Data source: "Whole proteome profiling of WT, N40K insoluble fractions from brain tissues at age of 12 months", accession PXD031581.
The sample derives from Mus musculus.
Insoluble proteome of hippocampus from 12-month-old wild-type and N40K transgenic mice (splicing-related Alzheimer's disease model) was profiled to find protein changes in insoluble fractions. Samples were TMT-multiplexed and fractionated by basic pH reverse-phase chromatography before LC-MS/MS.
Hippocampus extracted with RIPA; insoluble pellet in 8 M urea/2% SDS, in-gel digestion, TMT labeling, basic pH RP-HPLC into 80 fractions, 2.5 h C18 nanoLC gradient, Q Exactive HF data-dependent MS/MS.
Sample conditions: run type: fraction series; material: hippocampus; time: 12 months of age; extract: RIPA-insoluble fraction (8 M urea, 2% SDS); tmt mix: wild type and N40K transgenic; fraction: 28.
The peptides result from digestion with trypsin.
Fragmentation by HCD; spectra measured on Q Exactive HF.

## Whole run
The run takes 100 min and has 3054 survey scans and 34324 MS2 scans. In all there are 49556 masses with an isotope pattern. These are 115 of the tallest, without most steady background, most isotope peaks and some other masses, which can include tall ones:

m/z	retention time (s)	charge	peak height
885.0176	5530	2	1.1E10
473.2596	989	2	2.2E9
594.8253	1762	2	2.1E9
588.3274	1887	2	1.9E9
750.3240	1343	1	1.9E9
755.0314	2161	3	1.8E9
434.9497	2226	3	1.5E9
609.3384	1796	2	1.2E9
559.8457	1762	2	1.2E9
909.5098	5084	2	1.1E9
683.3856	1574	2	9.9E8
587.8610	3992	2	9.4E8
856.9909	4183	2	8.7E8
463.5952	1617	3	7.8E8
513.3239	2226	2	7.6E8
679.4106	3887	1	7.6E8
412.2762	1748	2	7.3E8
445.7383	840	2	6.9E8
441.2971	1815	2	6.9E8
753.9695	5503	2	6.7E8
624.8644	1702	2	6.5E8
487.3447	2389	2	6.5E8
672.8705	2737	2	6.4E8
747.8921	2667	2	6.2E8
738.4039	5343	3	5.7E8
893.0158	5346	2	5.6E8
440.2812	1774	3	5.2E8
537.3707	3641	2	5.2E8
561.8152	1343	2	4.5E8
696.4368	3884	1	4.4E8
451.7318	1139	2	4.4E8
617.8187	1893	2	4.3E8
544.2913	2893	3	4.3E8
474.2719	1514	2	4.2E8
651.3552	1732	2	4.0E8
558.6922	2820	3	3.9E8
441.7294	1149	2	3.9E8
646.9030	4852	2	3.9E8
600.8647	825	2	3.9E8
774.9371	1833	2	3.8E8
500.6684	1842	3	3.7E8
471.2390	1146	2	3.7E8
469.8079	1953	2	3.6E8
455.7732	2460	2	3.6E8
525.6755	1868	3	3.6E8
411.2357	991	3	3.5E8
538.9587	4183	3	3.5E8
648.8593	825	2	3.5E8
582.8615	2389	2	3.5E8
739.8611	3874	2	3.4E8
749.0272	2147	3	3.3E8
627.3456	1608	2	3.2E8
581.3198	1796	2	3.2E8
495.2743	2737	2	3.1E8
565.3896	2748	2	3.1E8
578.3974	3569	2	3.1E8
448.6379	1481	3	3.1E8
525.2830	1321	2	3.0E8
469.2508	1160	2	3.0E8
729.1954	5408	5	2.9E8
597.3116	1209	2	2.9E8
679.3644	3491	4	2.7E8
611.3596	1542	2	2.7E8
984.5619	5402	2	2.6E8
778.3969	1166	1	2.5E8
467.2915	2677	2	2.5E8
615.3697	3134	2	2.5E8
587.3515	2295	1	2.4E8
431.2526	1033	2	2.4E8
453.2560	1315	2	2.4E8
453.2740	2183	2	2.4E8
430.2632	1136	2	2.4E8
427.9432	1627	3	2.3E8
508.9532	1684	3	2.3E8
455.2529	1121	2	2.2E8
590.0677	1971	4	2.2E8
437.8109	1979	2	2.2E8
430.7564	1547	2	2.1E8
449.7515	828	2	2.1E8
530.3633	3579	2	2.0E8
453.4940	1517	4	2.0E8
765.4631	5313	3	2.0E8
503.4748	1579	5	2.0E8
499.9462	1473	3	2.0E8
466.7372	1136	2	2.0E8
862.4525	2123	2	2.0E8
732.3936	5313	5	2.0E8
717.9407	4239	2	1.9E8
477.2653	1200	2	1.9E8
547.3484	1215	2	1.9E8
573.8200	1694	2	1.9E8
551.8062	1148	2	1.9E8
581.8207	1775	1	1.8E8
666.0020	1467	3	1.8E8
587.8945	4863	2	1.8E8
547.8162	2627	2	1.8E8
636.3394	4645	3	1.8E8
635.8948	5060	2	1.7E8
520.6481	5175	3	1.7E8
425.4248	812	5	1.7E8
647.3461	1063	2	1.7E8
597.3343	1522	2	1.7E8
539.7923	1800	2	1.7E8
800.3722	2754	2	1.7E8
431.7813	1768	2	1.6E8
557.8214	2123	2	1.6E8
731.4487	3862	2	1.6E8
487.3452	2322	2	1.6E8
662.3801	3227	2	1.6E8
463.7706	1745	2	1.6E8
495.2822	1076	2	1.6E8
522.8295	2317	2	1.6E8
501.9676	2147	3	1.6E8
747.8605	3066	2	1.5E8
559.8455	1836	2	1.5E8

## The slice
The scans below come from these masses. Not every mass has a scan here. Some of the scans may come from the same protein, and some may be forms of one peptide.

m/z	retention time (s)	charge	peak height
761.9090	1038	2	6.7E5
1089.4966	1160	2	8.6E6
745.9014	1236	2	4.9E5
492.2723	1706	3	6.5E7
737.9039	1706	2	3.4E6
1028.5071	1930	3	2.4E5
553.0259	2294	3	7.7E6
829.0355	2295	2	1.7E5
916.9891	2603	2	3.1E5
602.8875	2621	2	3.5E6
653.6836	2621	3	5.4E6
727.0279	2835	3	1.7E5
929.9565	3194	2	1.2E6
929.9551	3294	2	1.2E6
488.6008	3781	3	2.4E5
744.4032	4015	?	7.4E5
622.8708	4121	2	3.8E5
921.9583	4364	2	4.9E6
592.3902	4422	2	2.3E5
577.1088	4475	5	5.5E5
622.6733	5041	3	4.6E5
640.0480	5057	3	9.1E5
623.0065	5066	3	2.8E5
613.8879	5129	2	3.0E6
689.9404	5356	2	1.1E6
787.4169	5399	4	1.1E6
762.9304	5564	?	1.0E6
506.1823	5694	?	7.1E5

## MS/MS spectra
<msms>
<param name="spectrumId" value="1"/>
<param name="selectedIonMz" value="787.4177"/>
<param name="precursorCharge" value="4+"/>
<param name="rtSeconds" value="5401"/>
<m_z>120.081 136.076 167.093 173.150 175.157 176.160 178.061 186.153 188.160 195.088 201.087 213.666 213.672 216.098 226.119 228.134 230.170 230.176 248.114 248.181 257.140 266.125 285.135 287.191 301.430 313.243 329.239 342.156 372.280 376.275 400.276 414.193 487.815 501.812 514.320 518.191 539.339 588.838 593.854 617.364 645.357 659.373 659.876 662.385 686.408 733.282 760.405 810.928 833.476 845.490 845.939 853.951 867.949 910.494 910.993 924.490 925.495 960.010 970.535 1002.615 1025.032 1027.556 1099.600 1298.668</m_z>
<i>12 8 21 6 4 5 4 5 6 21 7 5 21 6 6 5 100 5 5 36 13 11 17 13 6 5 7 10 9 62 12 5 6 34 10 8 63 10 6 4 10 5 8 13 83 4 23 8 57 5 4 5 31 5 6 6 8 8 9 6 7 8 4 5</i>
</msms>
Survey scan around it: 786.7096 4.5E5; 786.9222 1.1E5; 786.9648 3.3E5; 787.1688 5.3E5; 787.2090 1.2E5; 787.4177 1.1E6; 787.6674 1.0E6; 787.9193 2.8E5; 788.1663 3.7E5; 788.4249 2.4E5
Putative peptide: [TMT6plex]-GIGGMK[TMT6plex]PSMSDTNLAEAGHFFYK[TMT6plex] with an M+1 precursor (prob. 0.99)
Source protein: Protein piccolo (Pclo, Q9QYX7)
Peak annotations:
230.170: tag ion
686.408: y3
539.339: y2
376.275: y1
833.476: y4
501.812: b6²⁺
867.949: b13²⁺
760.405: b11²⁺
195.088: int(GH)
167.093: int(GH-CO)
285.135: int(HF)
287.191: b1
257.140: int(HF-CO)
120.081: imm. F
400.276: b2
266.125: int(AGH)
645.357: b5
342.156: int(GHF)
514.320: b4
970.535: y5
372.280: a2
518.191: int(PSMSD)
960.010: b15²⁺
136.076: imm. Y
1027.556: y6
810.928: b12²⁺
659.876: b9²⁺ iso1
201.087: int(AE)
216.098: int(TN)
924.490: b14²⁺
593.854: b8²⁺
1002.615: b6
228.134: int(NL)
659.373: b9²⁺
1298.668: y9
617.364: a5

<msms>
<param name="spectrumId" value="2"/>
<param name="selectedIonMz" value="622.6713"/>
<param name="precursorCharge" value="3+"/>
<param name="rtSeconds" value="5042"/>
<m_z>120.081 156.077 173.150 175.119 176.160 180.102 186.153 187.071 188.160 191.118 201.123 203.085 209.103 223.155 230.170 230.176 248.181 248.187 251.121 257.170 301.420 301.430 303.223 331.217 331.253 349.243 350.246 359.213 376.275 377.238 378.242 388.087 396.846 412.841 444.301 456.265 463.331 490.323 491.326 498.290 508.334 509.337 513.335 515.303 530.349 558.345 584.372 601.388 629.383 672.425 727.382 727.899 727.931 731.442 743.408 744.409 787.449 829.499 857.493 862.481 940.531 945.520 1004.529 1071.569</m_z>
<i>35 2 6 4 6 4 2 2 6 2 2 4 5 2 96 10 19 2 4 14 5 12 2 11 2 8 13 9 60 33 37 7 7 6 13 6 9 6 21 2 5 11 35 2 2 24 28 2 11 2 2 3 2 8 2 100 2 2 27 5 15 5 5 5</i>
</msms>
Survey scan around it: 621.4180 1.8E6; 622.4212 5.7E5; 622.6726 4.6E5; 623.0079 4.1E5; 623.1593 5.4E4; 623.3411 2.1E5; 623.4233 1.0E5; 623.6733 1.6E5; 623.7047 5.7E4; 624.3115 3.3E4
Putative peptide: [TMT6plex]-TLNADLM[Oxidation]MFAHK[TMT6plex] (prob. 0.99)
Source protein: Laminin subunit alpha-2 (Lama2, Q60675)
Peak annotations:
744.409: b5
230.170: tag ion
376.275: y1
120.081: imm. F
513.335: y2
584.372: y3
857.493: b6
558.345: b3
940.531: b7-CH4SO
257.170: y2²⁺
444.301: b2
331.217: b1
629.383: b4
731.442: y4
1071.569: b8-CH4SO
1004.529: b7
862.481: y5
209.103: int(AH)
945.520: y6-CH4SO
829.499: a6
187.071: int(AD)
601.388: a4
530.349: a3
303.223: a1
727.382: b5-NH3

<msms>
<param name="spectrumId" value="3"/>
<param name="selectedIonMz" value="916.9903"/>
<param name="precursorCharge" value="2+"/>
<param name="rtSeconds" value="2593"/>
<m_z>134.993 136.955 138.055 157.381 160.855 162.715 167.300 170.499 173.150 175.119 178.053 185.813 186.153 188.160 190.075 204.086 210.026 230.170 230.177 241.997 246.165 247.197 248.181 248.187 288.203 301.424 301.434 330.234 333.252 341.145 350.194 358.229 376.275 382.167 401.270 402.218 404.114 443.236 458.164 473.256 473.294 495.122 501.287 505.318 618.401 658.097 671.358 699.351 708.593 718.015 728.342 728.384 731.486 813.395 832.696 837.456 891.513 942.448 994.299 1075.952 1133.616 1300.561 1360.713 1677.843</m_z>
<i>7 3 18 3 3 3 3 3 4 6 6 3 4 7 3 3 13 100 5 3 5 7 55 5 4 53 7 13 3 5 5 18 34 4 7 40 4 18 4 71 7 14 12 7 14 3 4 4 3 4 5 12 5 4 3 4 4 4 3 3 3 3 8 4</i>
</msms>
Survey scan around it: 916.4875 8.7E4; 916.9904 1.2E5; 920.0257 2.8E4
Putative peptide: [TMT6plex]-QDPENQC[Carbamidomethyl]ILEK[TMT6plex] with an M+1 precursor (prob. 0.98)
Source protein: C2 domain-containing protein 3 (C2cd3, Q52KB6)
Peak annotations:
230.170: tag ion
473.256: b2
376.275: y1
358.229: b1
618.401: y3
330.234: a1
501.287: y6-H2O²⁺
505.318: y2
341.145: int(PEN)
731.486: y4
699.351: b4
813.395: b5
671.358: y9-H2O²⁺
891.513: y5
1133.616: y7

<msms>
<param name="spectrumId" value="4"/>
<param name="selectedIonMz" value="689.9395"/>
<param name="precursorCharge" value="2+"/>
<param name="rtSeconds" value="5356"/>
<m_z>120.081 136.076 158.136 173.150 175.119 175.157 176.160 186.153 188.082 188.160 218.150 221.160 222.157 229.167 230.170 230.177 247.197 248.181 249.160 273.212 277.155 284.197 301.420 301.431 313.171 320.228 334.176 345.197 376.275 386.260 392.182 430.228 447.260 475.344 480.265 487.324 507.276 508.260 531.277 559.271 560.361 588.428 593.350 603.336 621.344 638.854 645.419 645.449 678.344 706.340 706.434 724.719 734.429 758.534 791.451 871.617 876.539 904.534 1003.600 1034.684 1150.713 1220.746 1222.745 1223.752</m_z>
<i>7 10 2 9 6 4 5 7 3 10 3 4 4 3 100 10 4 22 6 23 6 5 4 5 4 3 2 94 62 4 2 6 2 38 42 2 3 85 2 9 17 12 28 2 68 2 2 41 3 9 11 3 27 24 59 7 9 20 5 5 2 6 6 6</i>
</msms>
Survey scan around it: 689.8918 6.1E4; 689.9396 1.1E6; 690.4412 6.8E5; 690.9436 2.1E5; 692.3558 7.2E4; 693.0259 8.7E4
Putative peptide: [TMT6plex]-DYLLGIVK[TMT6plex] (prob. 0.99)
Source protein: C2 domain-containing protein 3 (C2cd3, Q52KB6)
Peak annotations:
230.170: tag ion
345.197: b1
508.260: b2
621.344: b3
376.275: y1
791.451: b5
480.265: a2
645.449: y4
475.344: y2
593.350: a3
734.429: b4
758.534: y5
904.534: b6
588.428: y3
706.434: a4
136.076: imm. Y
876.539: a6
871.617: y6
249.160: int(YL-CO)
277.155: int(YL)
284.197: int(LLG)
1034.684: y7
1003.600: b7
447.260: int(YLLG)
603.336: b3-H2O

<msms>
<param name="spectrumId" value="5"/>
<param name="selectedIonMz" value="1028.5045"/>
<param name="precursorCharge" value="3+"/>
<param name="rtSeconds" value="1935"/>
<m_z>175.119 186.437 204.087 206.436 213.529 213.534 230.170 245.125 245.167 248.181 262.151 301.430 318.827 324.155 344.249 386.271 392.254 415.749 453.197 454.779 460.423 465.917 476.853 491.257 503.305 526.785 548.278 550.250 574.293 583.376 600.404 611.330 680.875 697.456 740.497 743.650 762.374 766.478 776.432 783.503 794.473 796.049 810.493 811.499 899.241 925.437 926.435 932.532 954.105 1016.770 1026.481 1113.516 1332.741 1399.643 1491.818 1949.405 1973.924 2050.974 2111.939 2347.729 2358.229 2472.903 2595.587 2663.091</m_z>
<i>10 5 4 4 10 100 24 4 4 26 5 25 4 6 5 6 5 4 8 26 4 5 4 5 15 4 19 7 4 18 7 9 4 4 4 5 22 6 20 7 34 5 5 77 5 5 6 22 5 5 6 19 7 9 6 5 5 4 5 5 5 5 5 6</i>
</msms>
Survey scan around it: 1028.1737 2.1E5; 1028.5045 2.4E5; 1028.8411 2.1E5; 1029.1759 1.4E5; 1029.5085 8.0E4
Putative peptide: [TMT6plex]-RTLPNPPPEEASTGTQSTYSTM[Oxidation]GTASR with an M+1 precursor (prob. 0.85)
Source protein: Protein piccolo (Pclo, Q9QYX7)
Peak annotations:
811.499: b5
794.473: b5-NH3
454.779: b6²⁺
230.170: tag ion
762.374: y8-CH4SO
1113.516: y11-CH4SO
583.376: b3-NH3
503.305: b7²⁺
175.119: y1
1399.643: y14-CH4SO
453.197: int(PPEE)
783.503: a5
550.250: int(PPPEE)
600.404: b3
1026.481: y10-CH4SO
926.435: y9-CH4SO iso1
386.271: b1
324.155: int(PPE)
491.257: y5
925.437: y9-CH4SO
262.151: y2
680.875: b10²⁺
697.456: b4
574.293: y6-CH4SO
245.125: y2-NH3

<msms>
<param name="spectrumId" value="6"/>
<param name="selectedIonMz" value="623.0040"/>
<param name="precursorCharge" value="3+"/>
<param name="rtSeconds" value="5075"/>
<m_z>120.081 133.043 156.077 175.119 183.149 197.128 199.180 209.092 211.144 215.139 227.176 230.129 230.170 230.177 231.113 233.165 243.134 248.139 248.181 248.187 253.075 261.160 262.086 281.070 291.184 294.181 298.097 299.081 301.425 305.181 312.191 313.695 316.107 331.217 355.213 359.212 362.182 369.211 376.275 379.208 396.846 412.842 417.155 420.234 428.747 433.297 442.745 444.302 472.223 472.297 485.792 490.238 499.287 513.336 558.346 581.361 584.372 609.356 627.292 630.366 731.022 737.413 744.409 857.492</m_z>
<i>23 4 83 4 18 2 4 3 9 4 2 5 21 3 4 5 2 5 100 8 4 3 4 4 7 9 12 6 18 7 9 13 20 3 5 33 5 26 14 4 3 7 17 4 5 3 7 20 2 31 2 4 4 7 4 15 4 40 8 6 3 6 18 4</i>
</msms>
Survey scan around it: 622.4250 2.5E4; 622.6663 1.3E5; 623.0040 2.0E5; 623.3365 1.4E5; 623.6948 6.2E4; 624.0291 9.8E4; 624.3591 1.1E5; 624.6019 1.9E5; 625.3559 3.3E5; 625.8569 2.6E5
Putative peptide: [TMT6plex]-TLNADLMM[Oxidation]FAHK[TMT6plex] with an M+1 precursor (prob. 0.50) or [TMT6plex]-TLNADLM[Oxidation]MFAHK[TMT6plex] with an M+1 precursor (prob. 0.30)
Positional isomers that this scan does not fully resolve.
Source protein: Laminin subunit alpha-2 (Lama2, Q60675), if the peptide is right
Peak annotations, taking the likeliest candidate:
120.081: imm. F
230.170: tag ion
444.302: b2
744.409: b5
376.275: y1
513.336: y2
857.492: b6
584.372: y3
558.346: b3
331.217: b1

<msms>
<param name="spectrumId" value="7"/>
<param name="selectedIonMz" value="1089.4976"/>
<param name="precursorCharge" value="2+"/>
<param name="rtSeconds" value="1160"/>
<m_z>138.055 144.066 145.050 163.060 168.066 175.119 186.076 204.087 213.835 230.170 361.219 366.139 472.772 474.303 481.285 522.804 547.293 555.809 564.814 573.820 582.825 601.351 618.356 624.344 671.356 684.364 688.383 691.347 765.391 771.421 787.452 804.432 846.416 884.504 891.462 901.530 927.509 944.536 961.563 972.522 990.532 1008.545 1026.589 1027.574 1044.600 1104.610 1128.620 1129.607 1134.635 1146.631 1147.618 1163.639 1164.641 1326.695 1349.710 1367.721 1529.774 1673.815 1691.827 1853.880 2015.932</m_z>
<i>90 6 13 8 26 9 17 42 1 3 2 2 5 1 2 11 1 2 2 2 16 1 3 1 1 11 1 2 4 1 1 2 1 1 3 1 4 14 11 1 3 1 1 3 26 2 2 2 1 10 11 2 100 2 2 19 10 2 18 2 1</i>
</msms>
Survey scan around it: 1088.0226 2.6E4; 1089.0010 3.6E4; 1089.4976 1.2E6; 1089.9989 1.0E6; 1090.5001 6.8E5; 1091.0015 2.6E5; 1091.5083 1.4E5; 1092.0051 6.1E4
Putative peptide: [TMT6plex]-N[Glycan:HexNAc2Hex5]GSISVR (prob. 0.90)
Source protein: Laminin subunit alpha-2 (Lama2, Q60675)
Peak annotations:
1164.641: Y1
138.055: ox HexNAc fragment
204.087: ox HexNAc
168.066: ox HexNAc-2H2O
1367.721: Y2
1691.827: Y4
186.076: ox HexNAc-H2O
582.825: Y1²⁺
684.364: Y2²⁺
961.563: Y0
1529.774: Y3
175.119: y1
144.066: ox HexNAc fragment
765.391: Y3²⁺
618.356: y6
230.170: tag ion
1853.880: Y5
481.285: Y0²⁺
366.139: ox HexHexNAc
361.219: y3
671.356: b5-NH3
474.303: y4
688.383: b5
846.416: Y4²⁺
601.351: b4
787.452: b6

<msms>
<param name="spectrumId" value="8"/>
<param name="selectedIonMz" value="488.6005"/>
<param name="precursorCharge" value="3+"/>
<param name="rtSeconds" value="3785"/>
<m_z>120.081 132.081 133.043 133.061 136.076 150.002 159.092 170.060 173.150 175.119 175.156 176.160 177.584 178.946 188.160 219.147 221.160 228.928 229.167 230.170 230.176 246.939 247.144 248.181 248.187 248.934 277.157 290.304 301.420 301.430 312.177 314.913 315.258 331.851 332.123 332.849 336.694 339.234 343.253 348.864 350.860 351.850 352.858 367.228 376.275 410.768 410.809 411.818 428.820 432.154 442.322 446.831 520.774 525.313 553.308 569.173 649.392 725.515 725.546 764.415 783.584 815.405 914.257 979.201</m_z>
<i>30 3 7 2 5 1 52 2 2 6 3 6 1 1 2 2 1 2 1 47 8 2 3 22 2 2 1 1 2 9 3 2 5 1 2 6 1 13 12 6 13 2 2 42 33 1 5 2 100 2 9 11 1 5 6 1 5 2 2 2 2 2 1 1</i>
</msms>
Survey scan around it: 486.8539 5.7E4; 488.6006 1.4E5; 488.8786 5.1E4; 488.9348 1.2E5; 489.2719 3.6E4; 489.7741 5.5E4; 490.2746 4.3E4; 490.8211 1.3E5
Putative peptide: [TMT6plex]-HWFDC[Carbamidomethyl]LK[TMT6plex] (prob. 0.95)
Source protein: Double C2-like domain-containing protein beta (Doc2b, P70169)
Peak annotations:
159.092: imm. W
230.170: tag ion
367.228: b1
376.275: y1
120.081: imm. F
339.234: a1
133.043: imm. C(cam)
553.308: b2
649.392: y3
525.313: a2
764.415: y4
815.405: b4
277.157: b2²⁺

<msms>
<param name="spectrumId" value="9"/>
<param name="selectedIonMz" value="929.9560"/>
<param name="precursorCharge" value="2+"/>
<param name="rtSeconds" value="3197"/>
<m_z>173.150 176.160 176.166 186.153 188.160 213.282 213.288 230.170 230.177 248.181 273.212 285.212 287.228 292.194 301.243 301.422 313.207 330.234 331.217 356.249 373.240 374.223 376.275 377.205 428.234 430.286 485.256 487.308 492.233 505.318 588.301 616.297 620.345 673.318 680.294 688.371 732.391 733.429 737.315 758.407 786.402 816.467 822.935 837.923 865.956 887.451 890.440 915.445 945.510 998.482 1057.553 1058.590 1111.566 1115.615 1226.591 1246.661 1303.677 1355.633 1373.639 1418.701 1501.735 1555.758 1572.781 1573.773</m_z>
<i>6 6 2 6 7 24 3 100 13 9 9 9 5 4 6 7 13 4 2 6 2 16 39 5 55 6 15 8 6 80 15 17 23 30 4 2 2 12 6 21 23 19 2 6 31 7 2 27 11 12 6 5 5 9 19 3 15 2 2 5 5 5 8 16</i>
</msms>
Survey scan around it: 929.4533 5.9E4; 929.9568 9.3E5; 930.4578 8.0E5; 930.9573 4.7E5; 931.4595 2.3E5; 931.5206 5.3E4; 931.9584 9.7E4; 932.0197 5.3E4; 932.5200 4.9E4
Putative peptide: [TMT6plex]-M[Oxidation]DGMGIEM[Oxidation]IDEK[TMT6plex] (prob. 0.98)
Source protein: Laminin subunit alpha-2 (Lama2, Q60675)
Peak annotations:
230.170: tag ion
505.318: y2
428.234: b2-CH4SO
376.275: y1
673.318: b5-CH4SO
915.445: b7-CH4SO
786.402: b6-CH4SO
620.345: y3
816.467: y5-CH4SO
616.297: b4-CH4SO
485.256: b3-CH4SO
1303.677: y10-CH4SO
733.429: y4
945.510: y6-CH4SO
1115.615: y8-CH4SO
487.308: y2-H2O
737.315: b5
492.233: b2
377.205: b1
1058.590: y7-CH4SO
1418.701: y11-CH4SO
680.294: b4
1246.661: y9-CH4SO

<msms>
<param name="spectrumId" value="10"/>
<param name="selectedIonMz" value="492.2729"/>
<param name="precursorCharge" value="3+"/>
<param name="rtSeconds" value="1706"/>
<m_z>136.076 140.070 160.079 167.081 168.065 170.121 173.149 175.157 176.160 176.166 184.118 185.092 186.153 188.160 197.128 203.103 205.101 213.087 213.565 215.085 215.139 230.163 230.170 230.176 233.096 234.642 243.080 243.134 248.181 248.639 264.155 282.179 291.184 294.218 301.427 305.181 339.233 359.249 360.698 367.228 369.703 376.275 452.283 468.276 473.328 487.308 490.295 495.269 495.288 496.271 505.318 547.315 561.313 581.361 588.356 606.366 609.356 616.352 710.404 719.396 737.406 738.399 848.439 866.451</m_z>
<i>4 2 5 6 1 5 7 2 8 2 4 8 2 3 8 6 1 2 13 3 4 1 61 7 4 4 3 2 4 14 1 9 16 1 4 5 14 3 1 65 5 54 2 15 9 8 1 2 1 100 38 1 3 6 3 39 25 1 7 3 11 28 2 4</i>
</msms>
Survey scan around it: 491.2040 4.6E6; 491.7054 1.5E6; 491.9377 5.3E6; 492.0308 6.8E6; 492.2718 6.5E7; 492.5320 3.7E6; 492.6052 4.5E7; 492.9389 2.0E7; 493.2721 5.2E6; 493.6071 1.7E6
Putative peptide: [TMT6plex]-HEIEMTEK[TMT6plex] (prob. 0.99)
Source protein: Laminin subunit alpha-2 (Lama2, Q60675)
Peak annotations:
496.271: b2
367.228: b1
230.170: tag ion
376.275: y1
606.366: y3
505.318: y2
738.399: b4
609.356: b3
468.276: a2
339.233: a1
248.639: b2²⁺
737.406: y4
487.308: y2-H2O
710.404: a4
581.361: a3
369.703: b4²⁺
305.181: b3²⁺
233.096: int(MT)
215.139: int(EI-CO)
866.451: y5
184.118: b1²⁺
719.396: y4-H2O
588.356: y3-H2O
359.249: y1-NH3
215.085: int(MT-H2O)
243.134: int(EI)
848.439: y5-H2O
360.698: b4-H2O²⁺
205.101: int(MT-CO)

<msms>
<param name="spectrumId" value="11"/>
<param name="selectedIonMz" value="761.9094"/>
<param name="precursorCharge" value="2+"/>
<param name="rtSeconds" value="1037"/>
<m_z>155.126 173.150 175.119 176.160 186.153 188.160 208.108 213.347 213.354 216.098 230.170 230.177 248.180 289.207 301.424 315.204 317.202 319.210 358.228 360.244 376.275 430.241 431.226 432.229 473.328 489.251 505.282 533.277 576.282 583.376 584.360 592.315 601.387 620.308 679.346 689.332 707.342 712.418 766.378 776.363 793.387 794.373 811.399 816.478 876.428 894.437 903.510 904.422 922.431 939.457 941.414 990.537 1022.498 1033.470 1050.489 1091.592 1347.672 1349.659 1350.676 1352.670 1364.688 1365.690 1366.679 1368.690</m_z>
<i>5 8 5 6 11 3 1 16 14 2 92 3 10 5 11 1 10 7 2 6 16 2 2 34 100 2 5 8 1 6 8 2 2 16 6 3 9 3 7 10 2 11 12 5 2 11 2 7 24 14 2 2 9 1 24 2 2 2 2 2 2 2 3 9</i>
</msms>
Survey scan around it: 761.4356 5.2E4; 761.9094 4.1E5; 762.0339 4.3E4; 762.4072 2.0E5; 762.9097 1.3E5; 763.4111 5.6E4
Putative peptide: [TMT6plex]-SDTSSSQQPK[TMT6plex] (prob. 0.99)
Source protein: Protein piccolo (Pclo, Q9QYX7)
Peak annotations:
473.328: y2
230.170: tag ion
432.229: b2
922.431: b7
1050.489: b8
376.275: y1
620.308: b4
794.373: b6
894.437: a7
317.202: b1
776.363: b6-H2O
1022.498: a8
707.342: b5
584.360: y3-NH3
533.277: b3
904.422: b7-H2O
766.378: a6
679.346: a5
583.376: y3-H2O
816.478: y5
289.207: a1
505.282: a3
689.332: b5-H2O
712.418: y4-NH3
601.387: y3
1091.592: y8
216.098: int(SQ)
592.315: a4
990.537: y7
903.510: y6
1033.470: b8-NH3

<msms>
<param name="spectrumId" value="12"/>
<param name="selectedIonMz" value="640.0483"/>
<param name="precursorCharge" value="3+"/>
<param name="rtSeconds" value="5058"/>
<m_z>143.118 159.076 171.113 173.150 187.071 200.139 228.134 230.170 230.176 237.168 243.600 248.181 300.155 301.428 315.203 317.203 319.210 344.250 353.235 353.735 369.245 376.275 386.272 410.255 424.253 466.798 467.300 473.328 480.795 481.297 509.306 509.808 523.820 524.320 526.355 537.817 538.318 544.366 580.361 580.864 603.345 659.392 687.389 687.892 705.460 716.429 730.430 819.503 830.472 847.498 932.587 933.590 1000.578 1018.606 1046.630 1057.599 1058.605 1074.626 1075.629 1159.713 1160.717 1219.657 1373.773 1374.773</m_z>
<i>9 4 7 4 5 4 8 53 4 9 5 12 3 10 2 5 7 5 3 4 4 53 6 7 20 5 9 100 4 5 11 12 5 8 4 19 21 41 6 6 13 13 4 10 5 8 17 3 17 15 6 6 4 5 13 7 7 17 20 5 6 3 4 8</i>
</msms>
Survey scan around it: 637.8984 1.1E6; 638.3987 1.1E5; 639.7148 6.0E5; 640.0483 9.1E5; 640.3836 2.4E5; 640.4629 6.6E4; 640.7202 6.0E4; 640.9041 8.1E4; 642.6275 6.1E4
Putative peptide: [TMT6plex]-RFSLNLGGIADAPK[TMT6plex] with an M+1 precursor (prob. 0.99)
Source protein: Protein piccolo (Pclo, Q9QYX7)
Peak annotations:
473.328: y2
230.170: tag ion
376.275: y1
544.366: y3
538.318: b8²⁺ iso1
424.253: b5²⁺
1075.629: b8 iso1
537.817: b8²⁺
730.430: y5
830.472: b5-NH3
1074.626: b8
847.498: b5
659.392: y4
603.345: b3-NH3
1046.630: a8
509.808: b7²⁺ iso1
509.306: b7²⁺
687.892: b11²⁺ iso1
143.118: int(LG-CO)
237.168: y2²⁺
228.134: int(LN)
716.429: b4-NH3
1374.773: b11 iso1
171.113: int(LG)
1058.605: b8-NH3 iso1
1057.599: b8-NH3
386.272: b1
187.071: int(AD)
481.297: b6²⁺ iso1
480.795: b6²⁺
1373.773: b11
159.076: int(AD-CO)
1000.578: b7-NH3
687.389: b11²⁺
526.355: y3-H2O
200.139: int(LN-CO)
819.503: a5
300.155: int(IAD)

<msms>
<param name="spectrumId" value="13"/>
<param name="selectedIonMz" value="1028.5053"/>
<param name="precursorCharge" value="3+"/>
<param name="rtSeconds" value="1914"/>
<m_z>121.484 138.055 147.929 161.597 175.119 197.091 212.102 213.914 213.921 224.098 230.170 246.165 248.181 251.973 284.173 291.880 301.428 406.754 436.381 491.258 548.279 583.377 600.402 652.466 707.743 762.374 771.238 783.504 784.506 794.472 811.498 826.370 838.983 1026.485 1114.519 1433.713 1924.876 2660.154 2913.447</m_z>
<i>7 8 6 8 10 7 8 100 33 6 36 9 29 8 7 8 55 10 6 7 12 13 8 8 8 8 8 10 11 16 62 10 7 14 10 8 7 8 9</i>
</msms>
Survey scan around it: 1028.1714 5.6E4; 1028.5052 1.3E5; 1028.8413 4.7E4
Putative peptide: [TMT6plex]-RTLPNPPPEEASTGTQSTYSTM[Oxidation]GTASR with an M+1 precursor (prob. 0.55)
Source protein: Protein piccolo (Pclo, Q9QYX7), if the peptide is right
Peak annotations:
811.498: b5
230.170: tag ion
794.472: b5-NH3
1026.485: y10-CH4SO
583.377: b3-NH3
784.506: a5 iso1
175.119: y1
783.504: a5
826.370: y8
762.374: y8-CH4SO
600.402: b3
491.258: y5

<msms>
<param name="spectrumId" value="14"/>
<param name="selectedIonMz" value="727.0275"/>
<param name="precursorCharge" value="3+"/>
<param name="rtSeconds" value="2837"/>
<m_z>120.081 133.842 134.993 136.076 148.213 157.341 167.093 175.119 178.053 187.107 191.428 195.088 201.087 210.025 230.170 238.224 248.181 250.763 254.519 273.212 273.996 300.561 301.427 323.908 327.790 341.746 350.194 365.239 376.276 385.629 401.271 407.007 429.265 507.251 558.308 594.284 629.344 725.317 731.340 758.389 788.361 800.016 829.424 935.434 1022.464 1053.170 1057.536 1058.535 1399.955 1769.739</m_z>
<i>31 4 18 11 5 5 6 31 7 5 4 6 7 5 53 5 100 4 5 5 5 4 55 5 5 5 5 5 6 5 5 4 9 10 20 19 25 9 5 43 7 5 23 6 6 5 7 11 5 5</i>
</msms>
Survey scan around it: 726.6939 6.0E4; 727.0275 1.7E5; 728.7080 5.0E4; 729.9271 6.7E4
Putative peptide: [TMT6plex]-AQEAEALDVSFGHSSSSAR with an M+1 precursor (prob. 0.99)
Source protein: Protein piccolo (Pclo, Q9QYX7)
Peak annotations:
230.170: tag ion
758.389: b5
120.081: imm. F
175.119: y1
629.344: b4
829.424: b6
558.308: b3
594.284: y6
1058.535: b8 iso1
507.251: y5
429.265: b2
788.361: y8
1057.536: b8
935.434: y9
1022.464: y10
731.340: y7
273.212: a1
401.271: a2

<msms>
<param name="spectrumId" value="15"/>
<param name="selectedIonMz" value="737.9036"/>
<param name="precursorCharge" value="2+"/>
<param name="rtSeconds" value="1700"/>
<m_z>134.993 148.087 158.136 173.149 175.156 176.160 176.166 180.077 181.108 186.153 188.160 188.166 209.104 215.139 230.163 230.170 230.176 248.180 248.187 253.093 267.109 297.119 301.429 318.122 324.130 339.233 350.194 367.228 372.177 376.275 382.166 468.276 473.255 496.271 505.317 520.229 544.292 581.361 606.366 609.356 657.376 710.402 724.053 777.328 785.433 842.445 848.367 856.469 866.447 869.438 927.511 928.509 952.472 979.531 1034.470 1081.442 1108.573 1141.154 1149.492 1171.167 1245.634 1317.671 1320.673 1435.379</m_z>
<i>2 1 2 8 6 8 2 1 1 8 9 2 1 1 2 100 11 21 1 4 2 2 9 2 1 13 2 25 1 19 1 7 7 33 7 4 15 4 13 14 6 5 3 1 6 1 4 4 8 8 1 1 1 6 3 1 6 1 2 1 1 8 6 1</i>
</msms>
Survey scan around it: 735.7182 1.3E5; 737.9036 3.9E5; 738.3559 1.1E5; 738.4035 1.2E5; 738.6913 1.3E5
Same neutral mass as scan 10, in a different charge state and at about the same time. Shared peaks include that scan's b1, b2, b3, y1, y2, y3 and y5.
Putative peptide: [TMT6plex]-HEIEMTEK[TMT6plex] (prob. 0.99)
Source protein: Laminin subunit alpha-2 (Lama2, Q60675)
Peak annotations:
230.170: tag ion
496.271: b2
367.228: b1
376.275: y1
609.356: b3
339.233: a1
606.366: y3
869.438: b5
866.447: y5
468.276: a2
505.317: y2
979.531: y6
1108.573: y7
581.361: a3
372.177: int(EIE)
952.472: b6-H2O
Another precursor seems to contribute: [TMT6plex]-NEAIQAAHDSVAQEGQC[Carbamidomethyl]R (3+, m/z 738.36): b2 473.255, y4 520.229, b3 544.292, b4 657.376, y6 777.328, b5 785.433, y7 848.367, b6 856.469, b7 927.511, y9 1034.470, y10 1149.492

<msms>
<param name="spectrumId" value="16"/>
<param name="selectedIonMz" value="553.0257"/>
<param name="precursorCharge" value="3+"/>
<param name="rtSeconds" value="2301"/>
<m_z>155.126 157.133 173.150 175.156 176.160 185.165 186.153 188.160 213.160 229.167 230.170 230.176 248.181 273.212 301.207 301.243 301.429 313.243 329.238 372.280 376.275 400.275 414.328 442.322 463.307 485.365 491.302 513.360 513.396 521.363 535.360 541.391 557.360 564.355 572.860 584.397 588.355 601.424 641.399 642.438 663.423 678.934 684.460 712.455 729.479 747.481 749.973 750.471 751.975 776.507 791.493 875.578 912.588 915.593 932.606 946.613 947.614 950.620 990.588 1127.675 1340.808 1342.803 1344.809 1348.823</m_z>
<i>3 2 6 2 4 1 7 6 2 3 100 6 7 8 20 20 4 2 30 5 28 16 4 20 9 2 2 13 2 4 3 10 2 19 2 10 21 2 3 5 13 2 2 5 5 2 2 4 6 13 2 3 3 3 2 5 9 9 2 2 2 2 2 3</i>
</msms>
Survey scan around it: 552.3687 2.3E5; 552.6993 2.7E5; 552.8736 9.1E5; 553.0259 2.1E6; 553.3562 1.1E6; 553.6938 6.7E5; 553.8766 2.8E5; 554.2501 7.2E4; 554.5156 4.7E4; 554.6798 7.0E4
Putative peptide: [TMT6plex]-AVLAQK[TMT6plex]PDK[TMT6plex] (prob. 0.99)
Source protein: Protein piccolo (Pclo, Q9QYX7)
Peak annotations:
230.170: tag ion
376.275: y1
588.355: y3
301.207: b1
400.275: b2
513.360: b3
584.397: b4
273.212: a1
712.455: b5
372.280: a2
641.399: b8²⁺
535.360: b6²⁺
491.302: y2
1127.675: y6-NH3
684.460: a5
572.860: y6²⁺
557.360: int(AQK[TMT6plex])
678.934: y8²⁺
485.365: a3

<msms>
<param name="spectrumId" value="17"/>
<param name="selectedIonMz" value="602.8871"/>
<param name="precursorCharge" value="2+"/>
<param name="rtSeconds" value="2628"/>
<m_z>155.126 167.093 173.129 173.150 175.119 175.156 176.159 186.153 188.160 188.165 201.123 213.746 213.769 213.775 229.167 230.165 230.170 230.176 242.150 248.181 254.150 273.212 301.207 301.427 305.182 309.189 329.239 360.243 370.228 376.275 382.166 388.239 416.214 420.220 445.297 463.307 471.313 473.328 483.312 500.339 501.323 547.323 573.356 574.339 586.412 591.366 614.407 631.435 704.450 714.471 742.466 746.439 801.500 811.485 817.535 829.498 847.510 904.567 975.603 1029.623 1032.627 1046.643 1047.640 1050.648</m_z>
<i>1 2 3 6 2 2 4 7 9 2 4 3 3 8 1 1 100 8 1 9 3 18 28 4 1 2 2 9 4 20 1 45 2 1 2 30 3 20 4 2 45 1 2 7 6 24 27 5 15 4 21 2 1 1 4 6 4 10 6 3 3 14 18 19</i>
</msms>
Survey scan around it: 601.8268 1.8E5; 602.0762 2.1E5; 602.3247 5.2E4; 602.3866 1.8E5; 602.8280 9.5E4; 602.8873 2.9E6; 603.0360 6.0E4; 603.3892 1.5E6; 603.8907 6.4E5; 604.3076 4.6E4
Putative peptide: [TMT6plex]-ASLLQSK[TMT6plex] (prob. 0.99)
Source protein: Protein EFR3 homolog B (Efr3b, Q6ZQ18)
Peak annotations:
230.170: tag ion
388.239: b2
501.323: b3
463.307: y2
301.207: b1
614.407: b4
591.366: y3
742.466: b5
376.275: y1
473.328: a3
273.212: a1
704.450: y4
904.567: y6
360.243: a2
574.339: y3-NH3
829.498: b6
586.412: a4
370.228: b2-H2O
483.312: b3-H2O
817.535: y5
714.471: a5
201.123: int(SL)
173.129: int(SL-CO)
573.356: y3-H2O
445.297: y2-H2O
242.150: int(LQ)
811.485: b6-H2O
801.500: a6

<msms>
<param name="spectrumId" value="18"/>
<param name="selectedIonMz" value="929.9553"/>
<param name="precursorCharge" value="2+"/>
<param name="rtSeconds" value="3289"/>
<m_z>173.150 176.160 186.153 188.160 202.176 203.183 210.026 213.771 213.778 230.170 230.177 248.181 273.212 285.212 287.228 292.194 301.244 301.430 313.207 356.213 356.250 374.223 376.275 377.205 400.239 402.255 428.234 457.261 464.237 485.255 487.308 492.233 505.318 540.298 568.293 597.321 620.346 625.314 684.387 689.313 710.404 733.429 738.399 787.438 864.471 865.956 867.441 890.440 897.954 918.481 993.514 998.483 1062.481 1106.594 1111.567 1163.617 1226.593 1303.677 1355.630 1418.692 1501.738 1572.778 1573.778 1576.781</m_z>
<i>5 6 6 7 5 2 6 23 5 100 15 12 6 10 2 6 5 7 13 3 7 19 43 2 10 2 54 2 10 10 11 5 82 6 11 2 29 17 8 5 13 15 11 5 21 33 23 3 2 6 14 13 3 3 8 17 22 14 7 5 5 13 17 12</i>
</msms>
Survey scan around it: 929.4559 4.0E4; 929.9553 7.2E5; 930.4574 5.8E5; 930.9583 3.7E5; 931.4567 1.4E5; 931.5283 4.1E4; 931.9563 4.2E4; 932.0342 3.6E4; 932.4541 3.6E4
Same precursor as scan 9, but 2 min later. A modification may sit on another residue here, which would move the fragments between the two sites. Shared peaks include that scan's b1, b2, y1, y2, y3 and y4.
Putative peptide: [TMT6plex]-M[Oxidation]DGM[Oxidation]GIEMIDEK[TMT6plex] (prob. 0.99)
Source protein: Laminin subunit alpha-2 (Lama2, Q60675)
Peak annotations:
230.170: tag ion
505.318: y2
428.234: b2-CH4SO
376.275: y1
620.346: y3
864.471: y5
1163.617: y8
733.429: y4
993.514: y6
1303.677: y10-CH4SO
487.308: y2-H2O
464.237: a2
485.255: b3-CH4SO
492.233: b2
689.313: b5-CH4SO
1106.594: y7
1062.481: b8-CH4SO
377.205: b1
897.954: p-CH4SO²⁺

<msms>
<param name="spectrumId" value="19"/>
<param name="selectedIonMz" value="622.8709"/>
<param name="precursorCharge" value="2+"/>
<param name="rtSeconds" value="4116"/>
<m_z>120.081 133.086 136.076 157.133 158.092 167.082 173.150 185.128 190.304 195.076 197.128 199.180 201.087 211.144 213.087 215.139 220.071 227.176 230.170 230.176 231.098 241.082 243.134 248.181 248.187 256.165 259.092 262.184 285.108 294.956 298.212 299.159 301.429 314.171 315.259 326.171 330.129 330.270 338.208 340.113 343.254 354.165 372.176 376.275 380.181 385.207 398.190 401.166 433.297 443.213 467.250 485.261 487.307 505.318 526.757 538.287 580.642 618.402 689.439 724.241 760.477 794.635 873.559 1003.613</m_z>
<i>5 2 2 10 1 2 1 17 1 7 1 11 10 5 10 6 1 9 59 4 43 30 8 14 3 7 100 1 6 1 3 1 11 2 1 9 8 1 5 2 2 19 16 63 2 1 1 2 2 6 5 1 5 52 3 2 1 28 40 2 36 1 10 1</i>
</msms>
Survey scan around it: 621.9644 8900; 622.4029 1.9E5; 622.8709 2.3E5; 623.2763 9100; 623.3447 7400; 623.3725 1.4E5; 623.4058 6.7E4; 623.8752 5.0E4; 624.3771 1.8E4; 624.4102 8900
Putative peptide: EEILAALEK[TMT6plex] (prob. 0.99)
Source protein: Prosaposin (Psap, Q61207)
Peak annotations:
259.092: b2
376.275: y1
230.170: tag ion
505.318: y2
231.098: a2
689.439: y4
760.477: y5
241.082: b2-H2O
618.402: y3
354.165: b3-H2O
185.128: int(LA)
372.176: b3
199.180: int(IL-CO)
873.559: y6
157.133: int(LA-CO)
227.176: int(IL)
243.134: int(EI)
256.165: int(LAA)
215.139: int(EI-CO)
467.250: b4-H2O
487.307: y2-H2O
298.212: int(ILA)
314.171: int(ALE)
538.287: b5-H2O
385.207: int(AALE)
485.261: b4

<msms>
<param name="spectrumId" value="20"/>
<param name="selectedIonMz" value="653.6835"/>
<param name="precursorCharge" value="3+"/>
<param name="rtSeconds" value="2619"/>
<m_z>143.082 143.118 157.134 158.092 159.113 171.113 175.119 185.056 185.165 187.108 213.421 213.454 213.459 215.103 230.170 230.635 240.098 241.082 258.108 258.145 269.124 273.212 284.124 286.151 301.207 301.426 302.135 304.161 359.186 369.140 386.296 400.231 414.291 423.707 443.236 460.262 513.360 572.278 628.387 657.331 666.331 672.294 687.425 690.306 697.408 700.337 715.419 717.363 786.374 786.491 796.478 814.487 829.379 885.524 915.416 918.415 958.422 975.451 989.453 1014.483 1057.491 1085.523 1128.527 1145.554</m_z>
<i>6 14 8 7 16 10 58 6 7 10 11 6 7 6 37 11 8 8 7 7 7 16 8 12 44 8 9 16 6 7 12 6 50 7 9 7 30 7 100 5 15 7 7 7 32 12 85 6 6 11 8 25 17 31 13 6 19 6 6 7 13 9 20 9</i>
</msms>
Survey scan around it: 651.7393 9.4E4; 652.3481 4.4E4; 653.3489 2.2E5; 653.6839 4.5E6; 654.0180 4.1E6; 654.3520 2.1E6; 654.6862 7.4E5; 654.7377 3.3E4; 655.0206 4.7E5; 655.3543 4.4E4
Putative peptide: [TMT6plex]-AIVDSVAVEEQERER (prob. 0.99)
Source protein: Protein EFR3 homolog B (Efr3b, Q6ZQ18)
Peak annotations:
628.387: b4
715.419: b5
175.119: y1
414.291: b2
301.207: b1
230.170: tag ion
697.408: b5-H2O
885.524: b7
513.360: b3
814.487: b6
1128.527: y9-NH3
958.422: y7-NH3
829.379: y6-NH3
273.212: a1
159.113: int(SV-CO)
304.161: y2
666.331: y11²⁺
143.118: int(VA-CO)
1057.491: y8-NH3
386.296: a2
700.337: y5-NH3
286.151: y2-H2O
786.491: a6
230.635: y3²⁺
187.108: int(SV)
171.113: int(VA)
443.236: y3-NH3
1145.554: y9
302.135: int(VDS)
796.478: b6-H2O
240.098: int(EQ-H2O)
284.124: int(VDS-H2O)
258.145: int(SVA)
258.108: int(EQ)
687.425: a5
572.278: y4-NH3
158.092: y1-NH3
423.707: y6²⁺
460.262: y3
359.186: y5²⁺
215.103: int(VD)
975.451: y7
717.363: y5
657.331: y11-H2O²⁺

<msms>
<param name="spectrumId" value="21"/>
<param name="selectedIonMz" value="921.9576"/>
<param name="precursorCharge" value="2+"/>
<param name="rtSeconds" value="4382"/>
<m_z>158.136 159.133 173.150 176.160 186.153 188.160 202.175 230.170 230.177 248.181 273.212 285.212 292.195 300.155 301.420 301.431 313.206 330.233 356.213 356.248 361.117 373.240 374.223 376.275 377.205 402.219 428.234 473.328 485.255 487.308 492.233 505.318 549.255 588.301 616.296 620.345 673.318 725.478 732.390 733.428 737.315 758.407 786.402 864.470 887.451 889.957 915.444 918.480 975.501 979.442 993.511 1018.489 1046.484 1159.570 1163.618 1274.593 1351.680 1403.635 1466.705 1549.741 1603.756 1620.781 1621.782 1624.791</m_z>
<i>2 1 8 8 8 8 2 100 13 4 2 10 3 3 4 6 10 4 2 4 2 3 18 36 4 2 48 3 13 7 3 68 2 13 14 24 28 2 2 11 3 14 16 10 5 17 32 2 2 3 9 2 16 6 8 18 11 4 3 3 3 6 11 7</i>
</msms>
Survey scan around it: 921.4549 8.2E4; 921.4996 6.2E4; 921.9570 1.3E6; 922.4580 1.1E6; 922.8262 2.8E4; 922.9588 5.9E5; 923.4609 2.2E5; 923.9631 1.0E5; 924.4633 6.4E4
Compared with scan 18, the neutral mass is about 16.00 Da lighter. Shared peaks include that scan's b2, y1, y2, y3, y4, y5, y6 and y8.
Putative peptide: [TMT6plex]-M[Oxidation]DGMGIEMIDEK[TMT6plex] (prob. 0.99)
Source protein: Laminin subunit alpha-2 (Lama2, Q60675)
Peak annotations:
230.170: tag ion
505.318: y2
428.234: b2-CH4SO
376.275: y1
915.444: b7-CH4SO
673.318: b5-CH4SO
620.345: y3
1274.593: b10-CH4SO
889.957: p-CH4SO²⁺
1046.484: b8-CH4SO
786.402: b6-CH4SO
616.296: b4-CH4SO
485.255: b3-CH4SO
1351.680: y10
733.428: y4
864.470: y5
993.511: y6
1163.618: y8
487.308: y2-H2O
1159.570: b9-CH4SO
1403.635: b11-CH4SO
377.205: b1
492.233: b2
1466.705: y11
737.315: b5
300.155: int(GIE)
979.442: b7
549.255: b3
975.501: y6-H2O
361.117: int(DGMG)

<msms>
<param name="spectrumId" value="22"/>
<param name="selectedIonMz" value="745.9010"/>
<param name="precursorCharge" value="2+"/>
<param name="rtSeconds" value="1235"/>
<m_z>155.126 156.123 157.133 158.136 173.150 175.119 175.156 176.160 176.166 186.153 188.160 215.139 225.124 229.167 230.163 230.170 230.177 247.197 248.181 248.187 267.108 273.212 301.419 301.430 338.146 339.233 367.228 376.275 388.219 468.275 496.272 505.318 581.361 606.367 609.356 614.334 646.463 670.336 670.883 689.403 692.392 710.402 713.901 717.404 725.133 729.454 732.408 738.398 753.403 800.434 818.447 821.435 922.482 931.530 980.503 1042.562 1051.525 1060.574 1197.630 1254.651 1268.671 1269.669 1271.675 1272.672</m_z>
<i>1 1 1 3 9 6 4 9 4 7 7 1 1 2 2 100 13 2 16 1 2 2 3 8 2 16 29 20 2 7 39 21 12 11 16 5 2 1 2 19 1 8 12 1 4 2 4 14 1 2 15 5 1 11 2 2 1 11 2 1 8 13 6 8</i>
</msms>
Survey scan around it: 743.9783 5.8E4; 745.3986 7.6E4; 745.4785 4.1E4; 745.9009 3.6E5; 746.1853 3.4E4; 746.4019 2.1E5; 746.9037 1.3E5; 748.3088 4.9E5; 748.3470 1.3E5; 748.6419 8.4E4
Relative to scan 10, this peptide measures about 15.99 Da heavier. The peaks in common include that scan's b1, b2, b3, b4, y1, y2 and y3. Shifted by that mass: that scan's y4 to 753.403.
Putative peptide: [TMT6plex]-HEIEM[Oxidation]TEK[TMT6plex] (prob. 0.99)
Source protein: Laminin subunit alpha-2 (Lama2, Q60675)
Peak annotations:
230.170: tag ion
496.272: b2
367.228: b1
505.318: y2
376.275: y1
689.403: y4-CH4SO
339.233: a1
609.356: b3
818.447: y5-CH4SO
738.398: b4
581.361: a3
713.901: p-CH4SO²⁺
1060.574: y7-CH4SO
606.367: y3
931.530: y6-CH4SO
710.402: a4
468.275: a2
821.435: b5-CH4SO
1051.525: b7-CH4SO
922.482: b6-CH4SO
753.403: y4

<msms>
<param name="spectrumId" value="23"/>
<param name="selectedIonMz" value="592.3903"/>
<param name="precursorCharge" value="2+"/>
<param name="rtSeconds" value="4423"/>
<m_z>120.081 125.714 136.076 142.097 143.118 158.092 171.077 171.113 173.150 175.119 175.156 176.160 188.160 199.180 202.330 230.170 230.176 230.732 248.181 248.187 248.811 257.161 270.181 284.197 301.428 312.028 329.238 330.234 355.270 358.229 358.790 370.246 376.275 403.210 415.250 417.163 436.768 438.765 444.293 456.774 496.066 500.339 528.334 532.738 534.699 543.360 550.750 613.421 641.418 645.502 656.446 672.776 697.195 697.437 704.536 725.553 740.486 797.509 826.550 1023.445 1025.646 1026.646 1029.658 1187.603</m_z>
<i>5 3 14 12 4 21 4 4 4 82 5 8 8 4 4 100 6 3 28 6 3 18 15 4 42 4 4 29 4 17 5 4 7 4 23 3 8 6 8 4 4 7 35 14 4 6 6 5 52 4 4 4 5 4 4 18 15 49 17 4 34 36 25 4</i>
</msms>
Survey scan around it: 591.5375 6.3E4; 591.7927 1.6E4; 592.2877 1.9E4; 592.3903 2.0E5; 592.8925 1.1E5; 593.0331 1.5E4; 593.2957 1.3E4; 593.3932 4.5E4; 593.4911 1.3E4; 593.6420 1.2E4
Putative peptide: [TMT6plex]-QGLLVGIVR (prob. 0.99)
Source protein: Double C2-like domain-containing protein beta (Doc2b, P70169)
Peak annotations:
230.170: tag ion
175.119: y1
641.418: b4
797.509: b6
528.334: b3
330.234: a1
415.250: b2
158.092: y1-NH3
257.161: y2-NH3
358.229: b1
826.550: y8
740.486: b5
270.181: int(LVG)
444.293: y4
500.339: a3
543.360: y5
613.421: a4
370.246: y3-NH3
143.118: int(GL-CO)
284.197: int(GLL)
171.113: int(GL)
656.446: y6

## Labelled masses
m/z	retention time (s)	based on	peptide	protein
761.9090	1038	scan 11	[TMT6plex]-SDTSSSQQPK[TMT6plex]	Pclo
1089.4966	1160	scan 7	[TMT6plex]-N[Glycan:HexNAc2Hex5]GSISVR	Lama2
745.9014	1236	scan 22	[TMT6plex]-HEIEM[Oxidation]TEK[TMT6plex]	Lama2
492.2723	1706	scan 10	[TMT6plex]-HEIEMTEK[TMT6plex]	Lama2
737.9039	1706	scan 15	[TMT6plex]-HEIEMTEK[TMT6plex]	Lama2
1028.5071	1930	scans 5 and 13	[TMT6plex]-RTLPNPPPEEASTGTQSTYSTM[Oxidation]GTASR with an M+1 precursor	Pclo
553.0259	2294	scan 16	[TMT6plex]-AVLAQK[TMT6plex]PDK[TMT6plex]	Pclo
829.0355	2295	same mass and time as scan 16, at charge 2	[TMT6plex]-AVLAQK[TMT6plex]PDK[TMT6plex]	Pclo
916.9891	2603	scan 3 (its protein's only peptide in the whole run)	[TMT6plex]-QDPENQC[Carbamidomethyl]ILEK[TMT6plex] with an M+1 precursor	C2cd3 (rests on one peptide)
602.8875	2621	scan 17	[TMT6plex]-ASLLQSK[TMT6plex]	Efr3b
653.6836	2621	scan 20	[TMT6plex]-AIVDSVAVEEQERER	Efr3b
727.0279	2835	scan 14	[TMT6plex]-AQEAEALDVSFGHSSSSAR with an M+1 precursor	Pclo
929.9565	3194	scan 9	[TMT6plex]-M[Oxidation]DGMGIEM[Oxidation]IDEK[TMT6plex]	Lama2
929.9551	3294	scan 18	[TMT6plex]-M[Oxidation]DGM[Oxidation]GIEMIDEK[TMT6plex]	Lama2
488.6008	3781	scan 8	[TMT6plex]-HWFDC[Carbamidomethyl]LK[TMT6plex]	Doc2b
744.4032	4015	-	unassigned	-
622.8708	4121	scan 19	EEILAALEK[TMT6plex]	Psap
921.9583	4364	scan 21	[TMT6plex]-M[Oxidation]DGMGIEMIDEK[TMT6plex]	Lama2
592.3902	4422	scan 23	[TMT6plex]-QGLLVGIVR	Doc2b
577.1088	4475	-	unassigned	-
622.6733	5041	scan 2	[TMT6plex]-TLNADLM[Oxidation]MFAHK[TMT6plex]	Lama2
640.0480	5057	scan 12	[TMT6plex]-RFSLNLGGIADAPK[TMT6plex] with an M+1 precursor	Pclo
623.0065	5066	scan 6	[TMT6plex]-TLNADLMM[Oxidation]FAHK[TMT6plex] with an M+1 precursor (uncertain)	Lama2, if the peptide is right
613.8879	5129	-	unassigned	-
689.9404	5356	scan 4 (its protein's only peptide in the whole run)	[TMT6plex]-DYLLGIVK[TMT6plex]	C2cd3 (rests on one peptide)
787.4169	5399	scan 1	[TMT6plex]-GIGGMK[TMT6plex]PSMSDTNLAEAGHFFYK[TMT6plex] with an M+1 precursor	Pclo
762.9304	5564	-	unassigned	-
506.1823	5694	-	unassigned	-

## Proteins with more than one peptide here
- Scans 1, 5, 11, 12, 14 and 16: 6 peptides of Protein piccolo (Pclo, Q9QYX7). These scans cover residues 842-855, 981-989, 1282-1291, 2915-2937, 3650-3676 and 4246-4264 of its 5068 residues. Scan 13 may belong here too.
- Scans 2, 7, 9, 10, 15, 18, 21 and 22: 4 peptides of Laminin subunit alpha-2 (Lama2, Q60675). These scans cover residues 246-257, 1298-1305, 2236-2242 and 2981-2992 of its 3118 residues. Scan 6 may belong here too.
- Scans 3 and 4: 2 peptides of C2 domain-containing protein 3 (C2cd3, Q52KB6). These scans cover residues 1299-1306 and 1917-1927 of its 2323 residues.
- Scans 8 and 23: 2 peptides of Double C2-like domain-containing protein beta (Doc2b, P70169). These scans cover residues 281-289 and 383-389 of its 412 residues.
- Scans 17 and 20: 2 peptides of Protein EFR3 homolog B (Efr3b, Q6ZQ18). These scans cover residues 729-743 and 767-773 of its 817 residues.